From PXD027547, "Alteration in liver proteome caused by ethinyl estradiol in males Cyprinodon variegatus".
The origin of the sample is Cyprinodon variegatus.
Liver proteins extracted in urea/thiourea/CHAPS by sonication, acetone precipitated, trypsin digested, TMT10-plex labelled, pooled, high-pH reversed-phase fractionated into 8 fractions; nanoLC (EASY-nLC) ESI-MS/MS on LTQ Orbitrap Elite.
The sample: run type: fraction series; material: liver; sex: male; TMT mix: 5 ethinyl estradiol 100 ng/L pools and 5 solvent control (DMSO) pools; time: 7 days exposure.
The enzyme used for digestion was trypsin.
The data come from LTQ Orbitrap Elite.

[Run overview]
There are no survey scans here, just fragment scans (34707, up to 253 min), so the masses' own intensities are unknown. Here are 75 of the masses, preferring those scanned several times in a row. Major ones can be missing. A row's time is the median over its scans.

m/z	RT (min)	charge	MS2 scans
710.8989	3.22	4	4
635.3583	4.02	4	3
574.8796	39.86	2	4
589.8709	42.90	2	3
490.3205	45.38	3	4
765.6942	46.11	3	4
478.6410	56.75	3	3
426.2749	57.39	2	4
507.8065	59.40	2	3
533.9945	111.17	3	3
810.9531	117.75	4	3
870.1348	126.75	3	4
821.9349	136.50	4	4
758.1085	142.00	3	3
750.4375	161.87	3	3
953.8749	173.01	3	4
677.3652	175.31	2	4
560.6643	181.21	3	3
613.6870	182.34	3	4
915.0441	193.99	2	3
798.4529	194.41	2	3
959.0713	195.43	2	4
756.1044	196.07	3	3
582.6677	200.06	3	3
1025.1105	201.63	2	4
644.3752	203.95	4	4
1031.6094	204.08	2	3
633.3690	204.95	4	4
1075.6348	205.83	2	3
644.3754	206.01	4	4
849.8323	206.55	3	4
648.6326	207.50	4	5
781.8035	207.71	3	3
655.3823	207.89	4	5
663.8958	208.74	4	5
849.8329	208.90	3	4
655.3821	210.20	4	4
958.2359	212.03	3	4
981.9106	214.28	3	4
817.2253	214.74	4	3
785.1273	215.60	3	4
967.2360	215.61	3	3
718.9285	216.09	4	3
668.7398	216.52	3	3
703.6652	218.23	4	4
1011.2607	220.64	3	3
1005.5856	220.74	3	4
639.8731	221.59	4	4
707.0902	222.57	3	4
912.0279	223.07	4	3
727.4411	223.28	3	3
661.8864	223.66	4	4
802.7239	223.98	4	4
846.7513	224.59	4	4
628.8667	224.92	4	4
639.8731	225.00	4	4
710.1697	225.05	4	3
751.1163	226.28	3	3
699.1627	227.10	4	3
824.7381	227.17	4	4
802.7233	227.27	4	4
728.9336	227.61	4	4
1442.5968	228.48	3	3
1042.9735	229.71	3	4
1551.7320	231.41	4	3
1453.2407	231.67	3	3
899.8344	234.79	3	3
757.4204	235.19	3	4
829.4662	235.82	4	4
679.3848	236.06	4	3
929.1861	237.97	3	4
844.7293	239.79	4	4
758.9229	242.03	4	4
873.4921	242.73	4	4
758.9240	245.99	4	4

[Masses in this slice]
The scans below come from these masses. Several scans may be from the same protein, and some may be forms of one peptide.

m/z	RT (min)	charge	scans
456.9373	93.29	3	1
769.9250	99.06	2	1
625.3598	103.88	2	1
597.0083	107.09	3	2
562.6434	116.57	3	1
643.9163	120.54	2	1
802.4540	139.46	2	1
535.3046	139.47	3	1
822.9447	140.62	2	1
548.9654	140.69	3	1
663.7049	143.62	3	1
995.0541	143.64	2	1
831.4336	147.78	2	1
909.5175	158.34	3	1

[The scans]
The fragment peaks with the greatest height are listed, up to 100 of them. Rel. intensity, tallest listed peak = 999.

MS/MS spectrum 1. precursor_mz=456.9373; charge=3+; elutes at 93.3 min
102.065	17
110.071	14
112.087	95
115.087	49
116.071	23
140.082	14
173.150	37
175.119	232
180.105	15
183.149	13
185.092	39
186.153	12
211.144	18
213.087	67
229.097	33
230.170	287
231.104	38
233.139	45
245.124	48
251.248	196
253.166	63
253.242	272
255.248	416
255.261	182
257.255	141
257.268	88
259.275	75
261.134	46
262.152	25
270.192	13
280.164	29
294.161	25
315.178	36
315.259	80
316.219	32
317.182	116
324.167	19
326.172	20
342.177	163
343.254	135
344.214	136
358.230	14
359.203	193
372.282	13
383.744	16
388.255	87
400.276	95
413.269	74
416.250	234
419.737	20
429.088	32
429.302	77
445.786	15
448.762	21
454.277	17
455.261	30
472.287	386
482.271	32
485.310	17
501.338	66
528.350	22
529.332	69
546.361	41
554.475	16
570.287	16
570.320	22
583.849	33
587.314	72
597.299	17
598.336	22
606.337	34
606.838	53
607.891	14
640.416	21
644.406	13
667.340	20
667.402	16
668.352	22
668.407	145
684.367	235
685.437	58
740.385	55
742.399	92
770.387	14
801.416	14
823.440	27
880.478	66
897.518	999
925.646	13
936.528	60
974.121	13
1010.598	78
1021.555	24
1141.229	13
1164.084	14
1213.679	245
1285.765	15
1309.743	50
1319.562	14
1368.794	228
Peak identities:
  175.119 y1 +R
  262.152 y2 +S
  359.203 y3 +P
  180.105 y3 2+
  472.287 y4 +L
  587.314 y5 +D
  294.161 y5 2+
  684.367 y6 +P
  416.250 b1 +[+229.1629]-W
  529.332 b2 +I
  685.437 b3 +R
  897.518 b5 +PD
  1010.598 b6 +L
  245.124 y2-NH3
  342.177 y3-NH3
  454.277 y4-H2O
  455.261 y4-NH3
  570.287 y5-NH3
  667.340 y6-NH3
  823.440 y7-NH3
  936.528 y8-NH3
  668.407 b3-NH3
  388.255 a1
  501.338 a2
  1368.794 prec
  183.149 LP-CO internal
  185.092 PS internal
  211.144 LP internal
  213.087 PD internal
  270.192 IR internal
  326.172 PDL internal
  482.271 IRPD internal
  112.087 R-NH3 immonium
  230.170 whole tag
Peptide: [+229.1629]-WIRPDLPSR
Certainty: 99%
Source protein: Cystathionine beta-synthase (A0A3Q2D3F5)

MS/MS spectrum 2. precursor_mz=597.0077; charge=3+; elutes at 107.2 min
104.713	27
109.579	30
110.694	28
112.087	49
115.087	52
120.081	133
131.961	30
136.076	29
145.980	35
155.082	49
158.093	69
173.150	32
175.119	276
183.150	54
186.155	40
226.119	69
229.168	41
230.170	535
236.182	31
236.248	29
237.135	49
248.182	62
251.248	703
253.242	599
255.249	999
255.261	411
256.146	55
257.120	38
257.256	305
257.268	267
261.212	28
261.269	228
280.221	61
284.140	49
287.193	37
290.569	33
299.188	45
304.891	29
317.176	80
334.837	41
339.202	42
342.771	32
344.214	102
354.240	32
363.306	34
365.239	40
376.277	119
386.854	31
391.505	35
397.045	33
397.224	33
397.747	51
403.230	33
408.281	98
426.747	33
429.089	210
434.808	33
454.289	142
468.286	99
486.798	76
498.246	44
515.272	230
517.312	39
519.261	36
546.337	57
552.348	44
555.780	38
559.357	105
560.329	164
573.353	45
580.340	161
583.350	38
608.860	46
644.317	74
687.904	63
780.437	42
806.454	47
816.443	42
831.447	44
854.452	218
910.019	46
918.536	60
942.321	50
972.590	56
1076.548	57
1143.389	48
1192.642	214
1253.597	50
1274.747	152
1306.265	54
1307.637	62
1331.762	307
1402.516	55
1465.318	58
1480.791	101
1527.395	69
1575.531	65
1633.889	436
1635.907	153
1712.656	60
Peak identities:
  175.119 y1 +R
  515.272 y4 +GPW
  644.317 y5 +E
  854.452 y7 +PI
  1192.642 y10 +PQL
  287.193 b1 +[+229.1629]-G
  344.214 b2 +G
  299.188 b4 2+ +PR
  468.286 b7 2+ +PQL
  573.353 b9 2+ +PI
  1274.747 b10 +E
  1331.762 b11 +G
  158.093 y1-NH3
  498.246 y4-NH3
  580.340 b4-NH3
  339.202 b5-NH3 2+
  403.230 b6-NH3 2+
  918.536 b7-NH3
  112.087 R-NH3 immonium
  230.170 whole tag
Peptide: [+229.1629]-GGPRPQLPIEGPWR
Certainty: 99%
Source protein: Selenoprotein J (A0A3Q2CHN5)

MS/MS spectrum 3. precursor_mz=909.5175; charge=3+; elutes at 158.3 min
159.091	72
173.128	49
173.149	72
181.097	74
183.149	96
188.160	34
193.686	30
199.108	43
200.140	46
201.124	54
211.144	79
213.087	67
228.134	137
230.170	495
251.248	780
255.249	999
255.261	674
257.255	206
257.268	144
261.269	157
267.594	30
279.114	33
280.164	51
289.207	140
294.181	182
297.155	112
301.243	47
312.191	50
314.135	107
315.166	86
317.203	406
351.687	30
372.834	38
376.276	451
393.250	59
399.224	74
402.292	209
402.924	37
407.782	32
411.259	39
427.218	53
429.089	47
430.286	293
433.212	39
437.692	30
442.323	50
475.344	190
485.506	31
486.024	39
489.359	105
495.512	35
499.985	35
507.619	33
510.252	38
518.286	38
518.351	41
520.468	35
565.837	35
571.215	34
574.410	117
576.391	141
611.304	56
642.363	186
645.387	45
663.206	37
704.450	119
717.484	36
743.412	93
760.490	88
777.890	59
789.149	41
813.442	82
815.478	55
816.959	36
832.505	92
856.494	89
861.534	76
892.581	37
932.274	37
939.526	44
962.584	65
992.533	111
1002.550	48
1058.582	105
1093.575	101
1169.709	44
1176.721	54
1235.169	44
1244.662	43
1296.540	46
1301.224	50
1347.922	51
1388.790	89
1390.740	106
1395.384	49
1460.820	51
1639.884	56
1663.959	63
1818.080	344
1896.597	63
Peak identities:
  376.276 y1 +K[+229.1629]
  489.359 y2 +I
  576.391 y3 +S
  704.450 y4 +Q
  832.505 y5 +Q
  992.533 y6 +C[+57.0215]
  1093.575 y7 +T
  1390.740 y10 +PTV
  228.134 b2 +VQ
  315.166 b3 +S
  813.442 b8
  815.478 y5-NH3
  743.412 y11-H2O 2+
  297.155 b3-H2O
  200.140 a2
  230.170 whole tag
Peptide: VQSLNLSAPLTVLPTVTC[+57.0215]QQSIK[+229.1629]
Certainty: 99%
Source protein: Cystathionine beta-synthase (A0A3Q2D3F5)

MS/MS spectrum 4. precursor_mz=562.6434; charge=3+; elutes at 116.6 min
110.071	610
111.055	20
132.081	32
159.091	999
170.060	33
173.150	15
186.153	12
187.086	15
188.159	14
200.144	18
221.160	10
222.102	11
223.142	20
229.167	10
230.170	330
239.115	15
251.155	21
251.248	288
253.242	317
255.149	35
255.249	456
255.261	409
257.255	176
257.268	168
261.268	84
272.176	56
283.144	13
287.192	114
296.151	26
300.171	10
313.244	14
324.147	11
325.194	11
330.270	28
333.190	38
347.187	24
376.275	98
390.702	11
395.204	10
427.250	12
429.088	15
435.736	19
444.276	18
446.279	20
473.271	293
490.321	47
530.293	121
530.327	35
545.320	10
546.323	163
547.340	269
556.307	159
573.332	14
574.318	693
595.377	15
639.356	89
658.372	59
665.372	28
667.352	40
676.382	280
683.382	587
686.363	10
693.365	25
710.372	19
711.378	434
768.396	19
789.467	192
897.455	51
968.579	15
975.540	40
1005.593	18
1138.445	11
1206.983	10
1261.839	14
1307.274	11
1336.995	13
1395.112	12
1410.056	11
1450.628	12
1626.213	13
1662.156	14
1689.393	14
Peak identities:
  376.275 y1 +K[+229.1629]
  490.321 y2 +N
  547.340 y3 +G
  676.382 y4 +E
  789.467 y5 +L
  975.540 y6 +W
  287.192 b1 +[+229.1629]-G
  473.271 b2 +W
  574.318 b3 +T
  711.378 b4 +H
  897.455 b5 +W
  658.372 y4-H2O
  556.307 b3-H2O
  693.365 b4-H2O
  347.187 b4-H2O 2+
  546.323 a3
  683.382 a4
  239.115 TH internal
  272.176 WL-CO internal
  296.151 HW-CO internal
  300.171 WL internal
  324.147 HW internal
  110.071 H immonium
  159.091 W immonium
  230.170 whole tag
Peptide: [+229.1629]-GWTHWLEGNK[+229.1629]
Certainty: 99%
Source protein: Cellular retinoic acid-binding protein 1 (A0A3Q2C6M3)

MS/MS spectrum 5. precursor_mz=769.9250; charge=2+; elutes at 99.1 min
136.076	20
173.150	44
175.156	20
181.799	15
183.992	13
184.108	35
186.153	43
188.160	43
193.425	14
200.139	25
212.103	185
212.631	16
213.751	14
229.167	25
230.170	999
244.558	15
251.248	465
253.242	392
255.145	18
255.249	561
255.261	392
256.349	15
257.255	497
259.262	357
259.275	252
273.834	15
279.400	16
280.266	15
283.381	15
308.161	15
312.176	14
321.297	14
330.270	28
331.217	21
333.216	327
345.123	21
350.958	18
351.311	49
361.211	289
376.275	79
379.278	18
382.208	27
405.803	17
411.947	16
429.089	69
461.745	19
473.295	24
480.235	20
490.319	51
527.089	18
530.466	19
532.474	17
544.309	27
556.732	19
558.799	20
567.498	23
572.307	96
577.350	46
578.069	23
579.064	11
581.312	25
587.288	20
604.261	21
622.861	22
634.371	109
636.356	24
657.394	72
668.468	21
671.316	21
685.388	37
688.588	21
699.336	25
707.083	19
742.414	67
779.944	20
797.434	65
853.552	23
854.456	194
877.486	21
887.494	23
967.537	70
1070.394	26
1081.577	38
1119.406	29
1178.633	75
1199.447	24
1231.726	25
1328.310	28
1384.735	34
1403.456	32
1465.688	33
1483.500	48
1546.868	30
Peak identities: nothing assigned
Peptide: none found

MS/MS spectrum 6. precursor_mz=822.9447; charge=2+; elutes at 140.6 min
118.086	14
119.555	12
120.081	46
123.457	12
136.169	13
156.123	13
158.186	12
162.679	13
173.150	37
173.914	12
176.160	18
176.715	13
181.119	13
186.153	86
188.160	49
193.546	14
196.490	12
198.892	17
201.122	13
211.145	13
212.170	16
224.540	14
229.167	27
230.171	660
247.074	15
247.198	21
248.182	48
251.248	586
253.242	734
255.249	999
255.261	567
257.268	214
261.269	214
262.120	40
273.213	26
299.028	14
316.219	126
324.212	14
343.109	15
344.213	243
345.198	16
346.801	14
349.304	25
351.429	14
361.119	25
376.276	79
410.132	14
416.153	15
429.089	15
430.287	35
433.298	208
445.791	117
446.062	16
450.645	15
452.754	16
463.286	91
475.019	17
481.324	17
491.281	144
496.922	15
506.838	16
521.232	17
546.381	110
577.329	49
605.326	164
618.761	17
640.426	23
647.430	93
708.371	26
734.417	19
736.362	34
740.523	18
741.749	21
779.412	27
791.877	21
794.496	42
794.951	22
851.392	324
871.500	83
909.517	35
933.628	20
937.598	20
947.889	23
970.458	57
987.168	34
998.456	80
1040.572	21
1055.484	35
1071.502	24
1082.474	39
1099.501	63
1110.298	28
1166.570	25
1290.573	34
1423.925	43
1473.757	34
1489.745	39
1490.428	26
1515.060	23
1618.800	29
Peak identities:
  376.276 y1 +K[+229.1629]
  433.298 y2 +G
  546.381 y3 +I
  647.430 y4 +T
  794.496 y5 +F
  909.517 y6 +D
  1040.572 y7 +M
  344.213 b1 +[+229.1629]-N
  491.281 b2 +F
  605.326 b3 +N
  736.362 b4 +M
  851.392 b5 +D
  998.456 b6 +F
  1099.501 b7 +T
  1082.474 b7-NH3
  316.219 a1
  463.286 a2
  577.329 a3
  708.371 a4
  970.458 a6
  361.119 NMD internal
  120.081 F immonium
  230.171 whole tag
Peptide: [+229.1629]-NFNMDFTIGK[+229.1629]
Certainty: 99%
Source protein: Cellular retinoic acid-binding protein 1 (A0A3Q2C6M3)

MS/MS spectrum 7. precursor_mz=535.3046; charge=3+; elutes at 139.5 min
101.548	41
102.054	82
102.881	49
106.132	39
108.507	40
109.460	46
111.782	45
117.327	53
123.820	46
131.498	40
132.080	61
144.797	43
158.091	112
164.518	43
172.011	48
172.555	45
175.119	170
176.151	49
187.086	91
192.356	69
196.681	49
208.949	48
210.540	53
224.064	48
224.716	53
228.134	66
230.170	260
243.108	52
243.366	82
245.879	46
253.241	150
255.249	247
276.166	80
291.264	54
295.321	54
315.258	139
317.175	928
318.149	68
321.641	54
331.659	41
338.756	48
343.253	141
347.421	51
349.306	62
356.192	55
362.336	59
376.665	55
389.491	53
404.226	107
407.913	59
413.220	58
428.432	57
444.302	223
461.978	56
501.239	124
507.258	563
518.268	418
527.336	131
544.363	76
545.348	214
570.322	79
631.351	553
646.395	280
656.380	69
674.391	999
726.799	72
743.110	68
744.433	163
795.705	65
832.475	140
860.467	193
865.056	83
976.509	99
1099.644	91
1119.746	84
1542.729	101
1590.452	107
Peak identities:
  175.119 y1 +R
  276.166 y2 +T
  404.226 y3 +Q
  518.268 y4 +N
  631.351 y5 +L
  744.433 y6 +L
  343.253 b1 +[+229.1629]-L
  444.302 b2 +T
  545.348 b3 +T
  674.391 b4 +E
  860.467 b5 +W
  158.091 y1-NH3
  501.239 y4-NH3
  527.336 b3-H2O
  656.380 b4-H2O
  315.258 a1
  646.395 a4
  832.475 a5
  356.192 LNQ internal
  102.054 E immonium
  230.170 whole tag
Peptide: [+229.1629]-LTTEWLLNQTR
Certainty: 99%
Source protein: Purine nucleoside phosphorylase (A0A3Q2G5L4)

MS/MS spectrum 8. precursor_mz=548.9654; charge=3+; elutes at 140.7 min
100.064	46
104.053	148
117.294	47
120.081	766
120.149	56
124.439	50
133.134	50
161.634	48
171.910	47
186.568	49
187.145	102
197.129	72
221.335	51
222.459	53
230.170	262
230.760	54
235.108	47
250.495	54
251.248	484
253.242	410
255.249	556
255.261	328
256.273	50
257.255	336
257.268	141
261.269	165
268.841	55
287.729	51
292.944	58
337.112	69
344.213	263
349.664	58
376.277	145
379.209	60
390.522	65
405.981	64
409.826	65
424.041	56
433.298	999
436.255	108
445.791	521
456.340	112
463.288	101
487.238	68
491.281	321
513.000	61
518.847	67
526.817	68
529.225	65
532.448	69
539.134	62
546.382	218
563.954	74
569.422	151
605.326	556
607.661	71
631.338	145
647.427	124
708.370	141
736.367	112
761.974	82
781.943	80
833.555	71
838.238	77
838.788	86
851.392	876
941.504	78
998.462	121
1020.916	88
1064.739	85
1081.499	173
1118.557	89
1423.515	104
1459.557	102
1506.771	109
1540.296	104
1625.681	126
Same neutral mass as scan 6, at another charge and at about the same time. Recurring here: that scan's b3, b4, b5, b6, y1, y2, y3 and y4.
Peak identities:
  376.277 y1 +K[+229.1629]
  433.298 y2 +G
  546.382 y3 +I
  647.427 y4 +T
  344.213 b1 +[+229.1629]-N
  491.281 b2 +F
  605.326 b3 +N
  736.367 b4 +M
  851.392 b5 +D
  998.462 b6 +F
  1081.499 b7-H2O
  463.288 a2
  708.370 a4
  104.053 M immonium
  120.081 F immonium
  230.170 whole tag
Peptide: [+229.1629]-NFNMDFTIGK[+229.1629]
Certainty: 99%
Source protein: Cellular retinoic acid-binding protein 1 (A0A3Q2C6M3)

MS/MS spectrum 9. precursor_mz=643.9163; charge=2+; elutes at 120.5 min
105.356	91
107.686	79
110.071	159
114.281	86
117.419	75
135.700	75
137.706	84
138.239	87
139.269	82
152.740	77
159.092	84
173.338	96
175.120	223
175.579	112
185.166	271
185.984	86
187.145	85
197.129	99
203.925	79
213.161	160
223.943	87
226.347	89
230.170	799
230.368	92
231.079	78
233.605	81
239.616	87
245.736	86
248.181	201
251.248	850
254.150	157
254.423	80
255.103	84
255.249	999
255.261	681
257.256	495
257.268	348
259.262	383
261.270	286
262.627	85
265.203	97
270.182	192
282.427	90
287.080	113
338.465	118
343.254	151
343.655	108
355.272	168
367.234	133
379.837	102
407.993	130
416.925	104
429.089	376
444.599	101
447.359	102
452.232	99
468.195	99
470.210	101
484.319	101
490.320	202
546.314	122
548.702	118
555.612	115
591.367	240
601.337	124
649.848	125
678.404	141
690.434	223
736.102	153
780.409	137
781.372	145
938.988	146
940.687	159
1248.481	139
Peak identities:
  490.320 y2 +NK[+229.1629]
  591.367 y3 +T
  690.434 y4 +V
  213.161 b2 +VL
  270.182 b3 +G
  484.319 b5 +LT
  185.166 a2
  230.170 whole tag
Peptide: VLGLTLVTNK[+229.1629]
Certainty: 85%
Source protein: Purine nucleoside phosphorylase (A0A3Q2G5L4)

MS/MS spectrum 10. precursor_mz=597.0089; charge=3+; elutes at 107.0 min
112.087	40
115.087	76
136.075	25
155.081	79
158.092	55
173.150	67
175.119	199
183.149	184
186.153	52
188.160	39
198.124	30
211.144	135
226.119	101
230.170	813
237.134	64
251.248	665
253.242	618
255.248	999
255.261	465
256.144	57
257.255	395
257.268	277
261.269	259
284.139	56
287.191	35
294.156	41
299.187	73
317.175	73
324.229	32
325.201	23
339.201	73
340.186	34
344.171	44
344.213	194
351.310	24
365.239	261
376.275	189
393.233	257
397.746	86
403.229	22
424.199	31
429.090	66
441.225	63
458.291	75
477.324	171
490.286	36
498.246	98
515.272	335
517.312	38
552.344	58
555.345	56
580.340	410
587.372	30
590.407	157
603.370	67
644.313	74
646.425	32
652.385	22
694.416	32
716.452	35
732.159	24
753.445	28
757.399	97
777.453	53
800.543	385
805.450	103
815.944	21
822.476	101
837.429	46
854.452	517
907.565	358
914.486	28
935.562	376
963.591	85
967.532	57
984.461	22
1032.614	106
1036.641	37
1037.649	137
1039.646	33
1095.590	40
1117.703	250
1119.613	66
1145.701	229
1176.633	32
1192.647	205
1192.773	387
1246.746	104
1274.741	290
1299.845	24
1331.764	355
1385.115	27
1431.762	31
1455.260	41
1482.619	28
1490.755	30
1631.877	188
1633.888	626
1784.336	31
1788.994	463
The same precursor as scan 2 and at about the same time. Shared peaks include that scan's b4 2+, b10, b11, y1, y4, y5, y7 and y10.
Peak identities:
  175.119 y1 +R
  515.272 y4 +GPW
  644.313 y5 +E
  757.399 y6 +I
  854.452 y7 +P
  967.532 y8 +L
  1095.590 y9 +Q
  1192.647 y10 +P
  287.191 b1 +[+229.1629]-G
  344.213 b2 +G
  299.187 b4 2+ +PR
  694.416 b5 +P
  822.476 b6 +Q
  935.562 b7 +L
  1032.614 b8 +P
  1145.701 b9 +I
  1274.741 b10 +E
  1331.764 b11 +G
  158.092 y1-NH3
  344.171 y2-NH3
  441.225 y3-NH3
  498.246 y4-NH3
  837.429 y7-NH3
  580.340 b4-NH3
  339.201 b5-NH3 2+
  805.450 b6-NH3
  403.229 b6-NH3 2+
  907.565 a7
  1117.703 a9
  1246.746 a10
  324.229 LPI internal
  340.186 PIE internal
  112.087 R-NH3 immonium
  230.170 whole tag
Peptide: [+229.1629]-GGPRPQLPIEGPWR
Certainty: 99%
Source protein: Selenoprotein J (A0A3Q2CHN5)

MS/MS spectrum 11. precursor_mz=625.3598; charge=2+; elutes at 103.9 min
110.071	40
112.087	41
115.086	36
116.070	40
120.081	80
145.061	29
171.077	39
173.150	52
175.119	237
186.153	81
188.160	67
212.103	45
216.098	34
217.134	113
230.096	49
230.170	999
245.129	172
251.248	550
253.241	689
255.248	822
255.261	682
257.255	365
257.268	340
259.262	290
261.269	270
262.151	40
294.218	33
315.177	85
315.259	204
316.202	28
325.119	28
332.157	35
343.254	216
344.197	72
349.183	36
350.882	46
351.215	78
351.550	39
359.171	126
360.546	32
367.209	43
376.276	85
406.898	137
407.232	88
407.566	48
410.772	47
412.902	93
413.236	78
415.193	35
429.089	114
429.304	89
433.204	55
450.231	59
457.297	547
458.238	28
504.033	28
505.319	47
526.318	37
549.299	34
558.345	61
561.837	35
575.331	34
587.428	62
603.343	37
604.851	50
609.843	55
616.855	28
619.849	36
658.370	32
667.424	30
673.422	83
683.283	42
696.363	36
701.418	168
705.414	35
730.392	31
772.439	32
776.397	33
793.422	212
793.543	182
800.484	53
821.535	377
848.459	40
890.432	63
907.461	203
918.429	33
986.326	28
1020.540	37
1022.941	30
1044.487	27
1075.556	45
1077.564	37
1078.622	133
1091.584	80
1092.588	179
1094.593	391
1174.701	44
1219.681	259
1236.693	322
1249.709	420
Peak identities:
  175.119 y1 +R
  262.151 y2 +S
  349.183 y3 +S
  450.231 y4 +T
  549.299 y5 +V
  696.363 y6 +F
  793.422 y7 +P
  907.461 y8 +N
  343.254 b1 +[+229.1629]-L
  457.297 b2 +N
  701.418 b4 +PF
  800.484 b5 +V
  332.157 y3-NH3
  433.204 y4-NH3
  776.397 y7-NH3
  890.432 y8-NH3
  315.259 a1
  429.304 a2
  673.422 a4
  1249.709 prec
  112.087 R-NH3 immonium
  120.081 F immonium
  230.170 whole tag
Peptide: [+229.1629]-LNPFVTSSR
Certainty: 99%
Source protein: Ribosomal protein L26 (A0A3Q2CYI7)

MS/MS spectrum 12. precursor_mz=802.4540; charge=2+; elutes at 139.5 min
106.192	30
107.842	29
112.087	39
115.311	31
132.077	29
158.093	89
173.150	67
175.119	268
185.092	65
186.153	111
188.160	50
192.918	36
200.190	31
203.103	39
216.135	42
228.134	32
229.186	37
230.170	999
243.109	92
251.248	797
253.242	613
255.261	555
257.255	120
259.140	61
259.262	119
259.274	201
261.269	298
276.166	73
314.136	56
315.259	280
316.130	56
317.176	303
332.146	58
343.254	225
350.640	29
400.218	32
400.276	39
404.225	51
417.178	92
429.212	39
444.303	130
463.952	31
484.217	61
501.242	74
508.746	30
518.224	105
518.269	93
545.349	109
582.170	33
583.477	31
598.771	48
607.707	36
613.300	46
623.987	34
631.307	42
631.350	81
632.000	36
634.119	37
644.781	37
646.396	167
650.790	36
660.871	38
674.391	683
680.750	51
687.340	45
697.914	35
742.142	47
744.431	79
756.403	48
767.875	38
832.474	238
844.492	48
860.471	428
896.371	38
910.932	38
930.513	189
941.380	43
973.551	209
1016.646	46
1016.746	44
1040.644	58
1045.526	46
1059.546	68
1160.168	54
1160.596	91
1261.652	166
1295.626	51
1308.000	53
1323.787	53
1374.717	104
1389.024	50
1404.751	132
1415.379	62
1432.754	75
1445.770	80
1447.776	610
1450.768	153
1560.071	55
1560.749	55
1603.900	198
Same neutral mass as scan 7, in a different charge state and at about the same time. The peaks in common include that scan's b4, b5, y1, y2, y3, y4, y5 and y6.
Peak identities:
  175.119 y1 +R
  276.166 y2 +T
  404.225 y3 +Q
  518.269 y4 +N
  631.350 y5 +L
  744.431 y6 +L
  930.513 y7 +W
  1160.596 y9 +TE
  1261.652 y10 +T
  343.254 b1 +[+229.1629]-L
  444.303 b2 +T
  545.349 b3 +T
  674.391 b4 +E
  860.471 b5 +W
  973.551 b6 +L
  158.093 y1-NH3
  259.140 y2-NH3
  501.242 y4-NH3
  315.259 a1
  646.396 a4
  832.474 a5
  1603.900 prec
  314.136 TTE-H2O internal
  332.146 TTE internal
  417.178 TEW internal
  429.212 EWL internal
  518.224 TTEW internal
  112.087 R-NH3 immonium
  230.170 whole tag
Peptide: [+229.1629]-LTTEWLLNQTR
Certainty: 99%
Source protein: Purine nucleoside phosphorylase (A0A3Q2G5L4)

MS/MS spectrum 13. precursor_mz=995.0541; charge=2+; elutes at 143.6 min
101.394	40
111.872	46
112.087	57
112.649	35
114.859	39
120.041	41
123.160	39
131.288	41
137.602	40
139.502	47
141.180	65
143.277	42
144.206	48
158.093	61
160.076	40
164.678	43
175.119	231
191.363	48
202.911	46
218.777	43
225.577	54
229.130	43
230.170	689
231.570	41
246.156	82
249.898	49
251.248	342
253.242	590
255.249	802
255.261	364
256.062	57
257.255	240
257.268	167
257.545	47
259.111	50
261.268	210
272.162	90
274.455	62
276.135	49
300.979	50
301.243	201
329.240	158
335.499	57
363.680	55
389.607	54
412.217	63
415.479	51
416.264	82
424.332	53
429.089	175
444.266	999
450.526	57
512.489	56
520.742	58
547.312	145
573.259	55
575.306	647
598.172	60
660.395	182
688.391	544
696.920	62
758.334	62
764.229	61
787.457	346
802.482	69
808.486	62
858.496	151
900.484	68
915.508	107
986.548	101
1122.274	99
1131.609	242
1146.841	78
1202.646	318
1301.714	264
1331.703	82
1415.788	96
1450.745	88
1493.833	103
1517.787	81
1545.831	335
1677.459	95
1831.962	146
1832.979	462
Peak identities:
  175.119 y1 +R
  246.156 y2 +A
  416.264 y4 +GI
  1131.609 y13
  1202.646 y14 +A
  1301.714 y15 +V
  1545.831 y17 +ML
  329.240 b1 +[+229.1629]-V
  444.266 b2 +D
  575.306 b3 +M
  688.391 b4 +L
  787.457 b5 +V
  858.496 b6 +A
  915.508 b7 +G
  986.548 b8 +A
  158.093 y1-NH3
  229.130 y2-NH3
  301.243 a1
  547.312 a3
  660.395 a4
  272.162 GTI internal
  112.087 R-NH3 immonium
  230.170 whole tag
Peptide: [+229.1629]-VDMLVAGAGTGGTITGIAR
Certainty: 99%
Source protein: Cystathionine beta-synthase (A0A3Q2D3F5)

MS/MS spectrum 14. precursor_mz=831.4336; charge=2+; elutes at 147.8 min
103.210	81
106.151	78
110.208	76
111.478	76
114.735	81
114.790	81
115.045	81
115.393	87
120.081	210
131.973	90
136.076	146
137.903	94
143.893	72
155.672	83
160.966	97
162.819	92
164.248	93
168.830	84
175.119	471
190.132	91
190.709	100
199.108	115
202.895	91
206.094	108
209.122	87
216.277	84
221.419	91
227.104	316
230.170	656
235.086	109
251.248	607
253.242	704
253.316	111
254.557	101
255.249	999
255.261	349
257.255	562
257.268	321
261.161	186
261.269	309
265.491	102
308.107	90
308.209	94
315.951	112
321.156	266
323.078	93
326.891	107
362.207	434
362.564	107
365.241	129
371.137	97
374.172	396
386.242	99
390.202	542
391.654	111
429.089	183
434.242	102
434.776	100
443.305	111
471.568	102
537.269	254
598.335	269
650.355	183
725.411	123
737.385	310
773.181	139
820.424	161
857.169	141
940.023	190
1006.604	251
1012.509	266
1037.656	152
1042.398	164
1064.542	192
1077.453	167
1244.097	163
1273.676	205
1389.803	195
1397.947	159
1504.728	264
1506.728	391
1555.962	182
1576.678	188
Peak identities:
  175.119 y1 +R
  598.335 y4 +FLY
  1012.509 y8
  390.202 b1 +[+229.1629]-C[+57.0215]
  537.269 b2 +F
  650.355 b3 +L
  737.385 b4 +S
  321.156 y2-NH3
  434.242 y3-NH3
  820.424 b5-H2O
  362.207 a1
  374.172 PEF internal
  120.081 F immonium
  136.076 Y immonium
  230.170 whole tag
Peptide: [+229.1629]-C[+57.0215]FLSTPEFLYR
Certainty: 99%
Source protein: Derlin (A0A3Q2G197)

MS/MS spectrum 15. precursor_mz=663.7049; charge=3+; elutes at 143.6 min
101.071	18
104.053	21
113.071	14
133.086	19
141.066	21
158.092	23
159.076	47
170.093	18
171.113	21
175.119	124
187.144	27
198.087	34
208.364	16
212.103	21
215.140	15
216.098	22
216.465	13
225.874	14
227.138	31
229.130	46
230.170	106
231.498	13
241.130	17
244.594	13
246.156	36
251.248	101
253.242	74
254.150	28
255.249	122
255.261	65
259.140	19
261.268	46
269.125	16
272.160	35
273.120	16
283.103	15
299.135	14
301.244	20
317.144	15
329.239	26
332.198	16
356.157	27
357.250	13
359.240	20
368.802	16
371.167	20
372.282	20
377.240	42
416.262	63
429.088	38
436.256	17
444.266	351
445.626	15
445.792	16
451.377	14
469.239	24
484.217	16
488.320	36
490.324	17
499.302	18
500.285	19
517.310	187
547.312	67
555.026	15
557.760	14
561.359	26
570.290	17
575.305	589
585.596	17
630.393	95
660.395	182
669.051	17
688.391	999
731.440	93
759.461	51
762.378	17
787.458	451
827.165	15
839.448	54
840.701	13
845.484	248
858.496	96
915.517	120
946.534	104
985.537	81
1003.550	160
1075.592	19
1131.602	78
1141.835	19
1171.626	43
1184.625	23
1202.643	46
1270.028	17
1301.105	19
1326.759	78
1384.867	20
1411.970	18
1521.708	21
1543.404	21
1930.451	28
The same neutral mass as scan 13, in a different charge state and at about the same time. Shared peaks include that scan's b5, b6, b7, y1, y2, y4, y13 and y14.
Peak identities:
  175.119 y1 +R
  246.156 y2 +A
  359.240 y3 +I
  416.262 y4 +G
  517.310 y5 +T
  630.393 y6 +I
  731.440 y7 +T
  845.484 y9 +GG
  946.534 y10 +T
  1003.550 y11 +G
  1131.602 y13 +GA
  1202.643 y14 +A
  329.239 b1 +[+229.1629]-V
  444.266 b2 +D
  575.305 b3 +M
  688.391 b4 +L
  787.458 b5 +V
  858.496 b6 +A
  915.517 b7 +G
  158.092 y1-NH3
  229.130 y2-NH3
  499.302 y5-H2O
  500.285 y5-NH3
  985.537 y11-H2O
  301.244 a1
  547.312 a3
  660.395 a4
  759.461 a5
  141.066 GT-H2O internal
  159.076 GT internal
  171.113 VA internal
  187.144 TI-CO internal
  198.087 GTG-H2O internal
  215.140 TI internal
  216.098 GTG internal
  254.150 GTI-H2O internal
  272.160 GTI internal
  273.120 GTGG internal
  317.144 TGGT internal
  104.053 M immonium
  230.170 whole tag
Peptide: [+229.1629]-VDMLVAGAGTGGTITGIAR
Certainty: 99%
Source protein: Cystathionine beta-synthase (A0A3Q2D3F5)

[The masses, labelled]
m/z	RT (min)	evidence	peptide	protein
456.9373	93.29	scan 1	[+229.1629]-WIRPDLPSR	Cystathionine beta-synthase (A0A3Q2D3F5)
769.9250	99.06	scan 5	unassigned	-
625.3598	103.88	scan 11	[+229.1629]-LNPFVTSSR	Ribosomal protein L26 (A0A3Q2CYI7)
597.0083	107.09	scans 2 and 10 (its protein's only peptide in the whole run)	[+229.1629]-GGPRPQLPIEGPWR	Selenoprotein J (A0A3Q2CHN5) (rests on one peptide)
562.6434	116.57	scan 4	[+229.1629]-GWTHWLEGNK[+229.1629]	Cellular retinoic acid-binding protein 1 (A0A3Q2C6M3)
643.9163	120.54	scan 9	VLGLTLVTNK[+229.1629]	Purine nucleoside phosphorylase (A0A3Q2G5L4)
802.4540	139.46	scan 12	[+229.1629]-LTTEWLLNQTR	Purine nucleoside phosphorylase (A0A3Q2G5L4)
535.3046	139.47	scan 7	[+229.1629]-LTTEWLLNQTR	Purine nucleoside phosphorylase (A0A3Q2G5L4)
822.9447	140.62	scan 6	[+229.1629]-NFNMDFTIGK[+229.1629]	Cellular retinoic acid-binding protein 1 (A0A3Q2C6M3)
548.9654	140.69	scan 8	[+229.1629]-NFNMDFTIGK[+229.1629]	Cellular retinoic acid-binding protein 1 (A0A3Q2C6M3)
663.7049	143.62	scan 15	[+229.1629]-VDMLVAGAGTGGTITGIAR	Cystathionine beta-synthase (A0A3Q2D3F5)
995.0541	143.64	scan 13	[+229.1629]-VDMLVAGAGTGGTITGIAR	Cystathionine beta-synthase (A0A3Q2D3F5)
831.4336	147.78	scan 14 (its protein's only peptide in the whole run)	[+229.1629]-C[+57.0215]FLSTPEFLYR	Derlin (A0A3Q2G197) (rests on one peptide)
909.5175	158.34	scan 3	VQSLNLSAPLTVLPTVTC[+57.0215]QQSIK[+229.1629]	Cystathionine beta-synthase (A0A3Q2D3F5)

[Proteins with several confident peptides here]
- Scans 1, 3, 13 and 15: 3 peptides of Cystathionine beta-synthase (A0A3Q2D3F5). These scans cover residues 67-75, 272-290 and 438-460 of its 584 residues.
- Scans 4, 6 and 8: 2 peptides of Cellular retinoic acid-binding protein 1 (A0A3Q2C6M3). These scans cover residues 63-72 and 109-118 of its 138 residues.
- Scans 7, 9 and 12: 2 peptides of Purine nucleoside phosphorylase (A0A3Q2G5L4). These scans cover residues 17-27 and 240-249 of its 294 residues.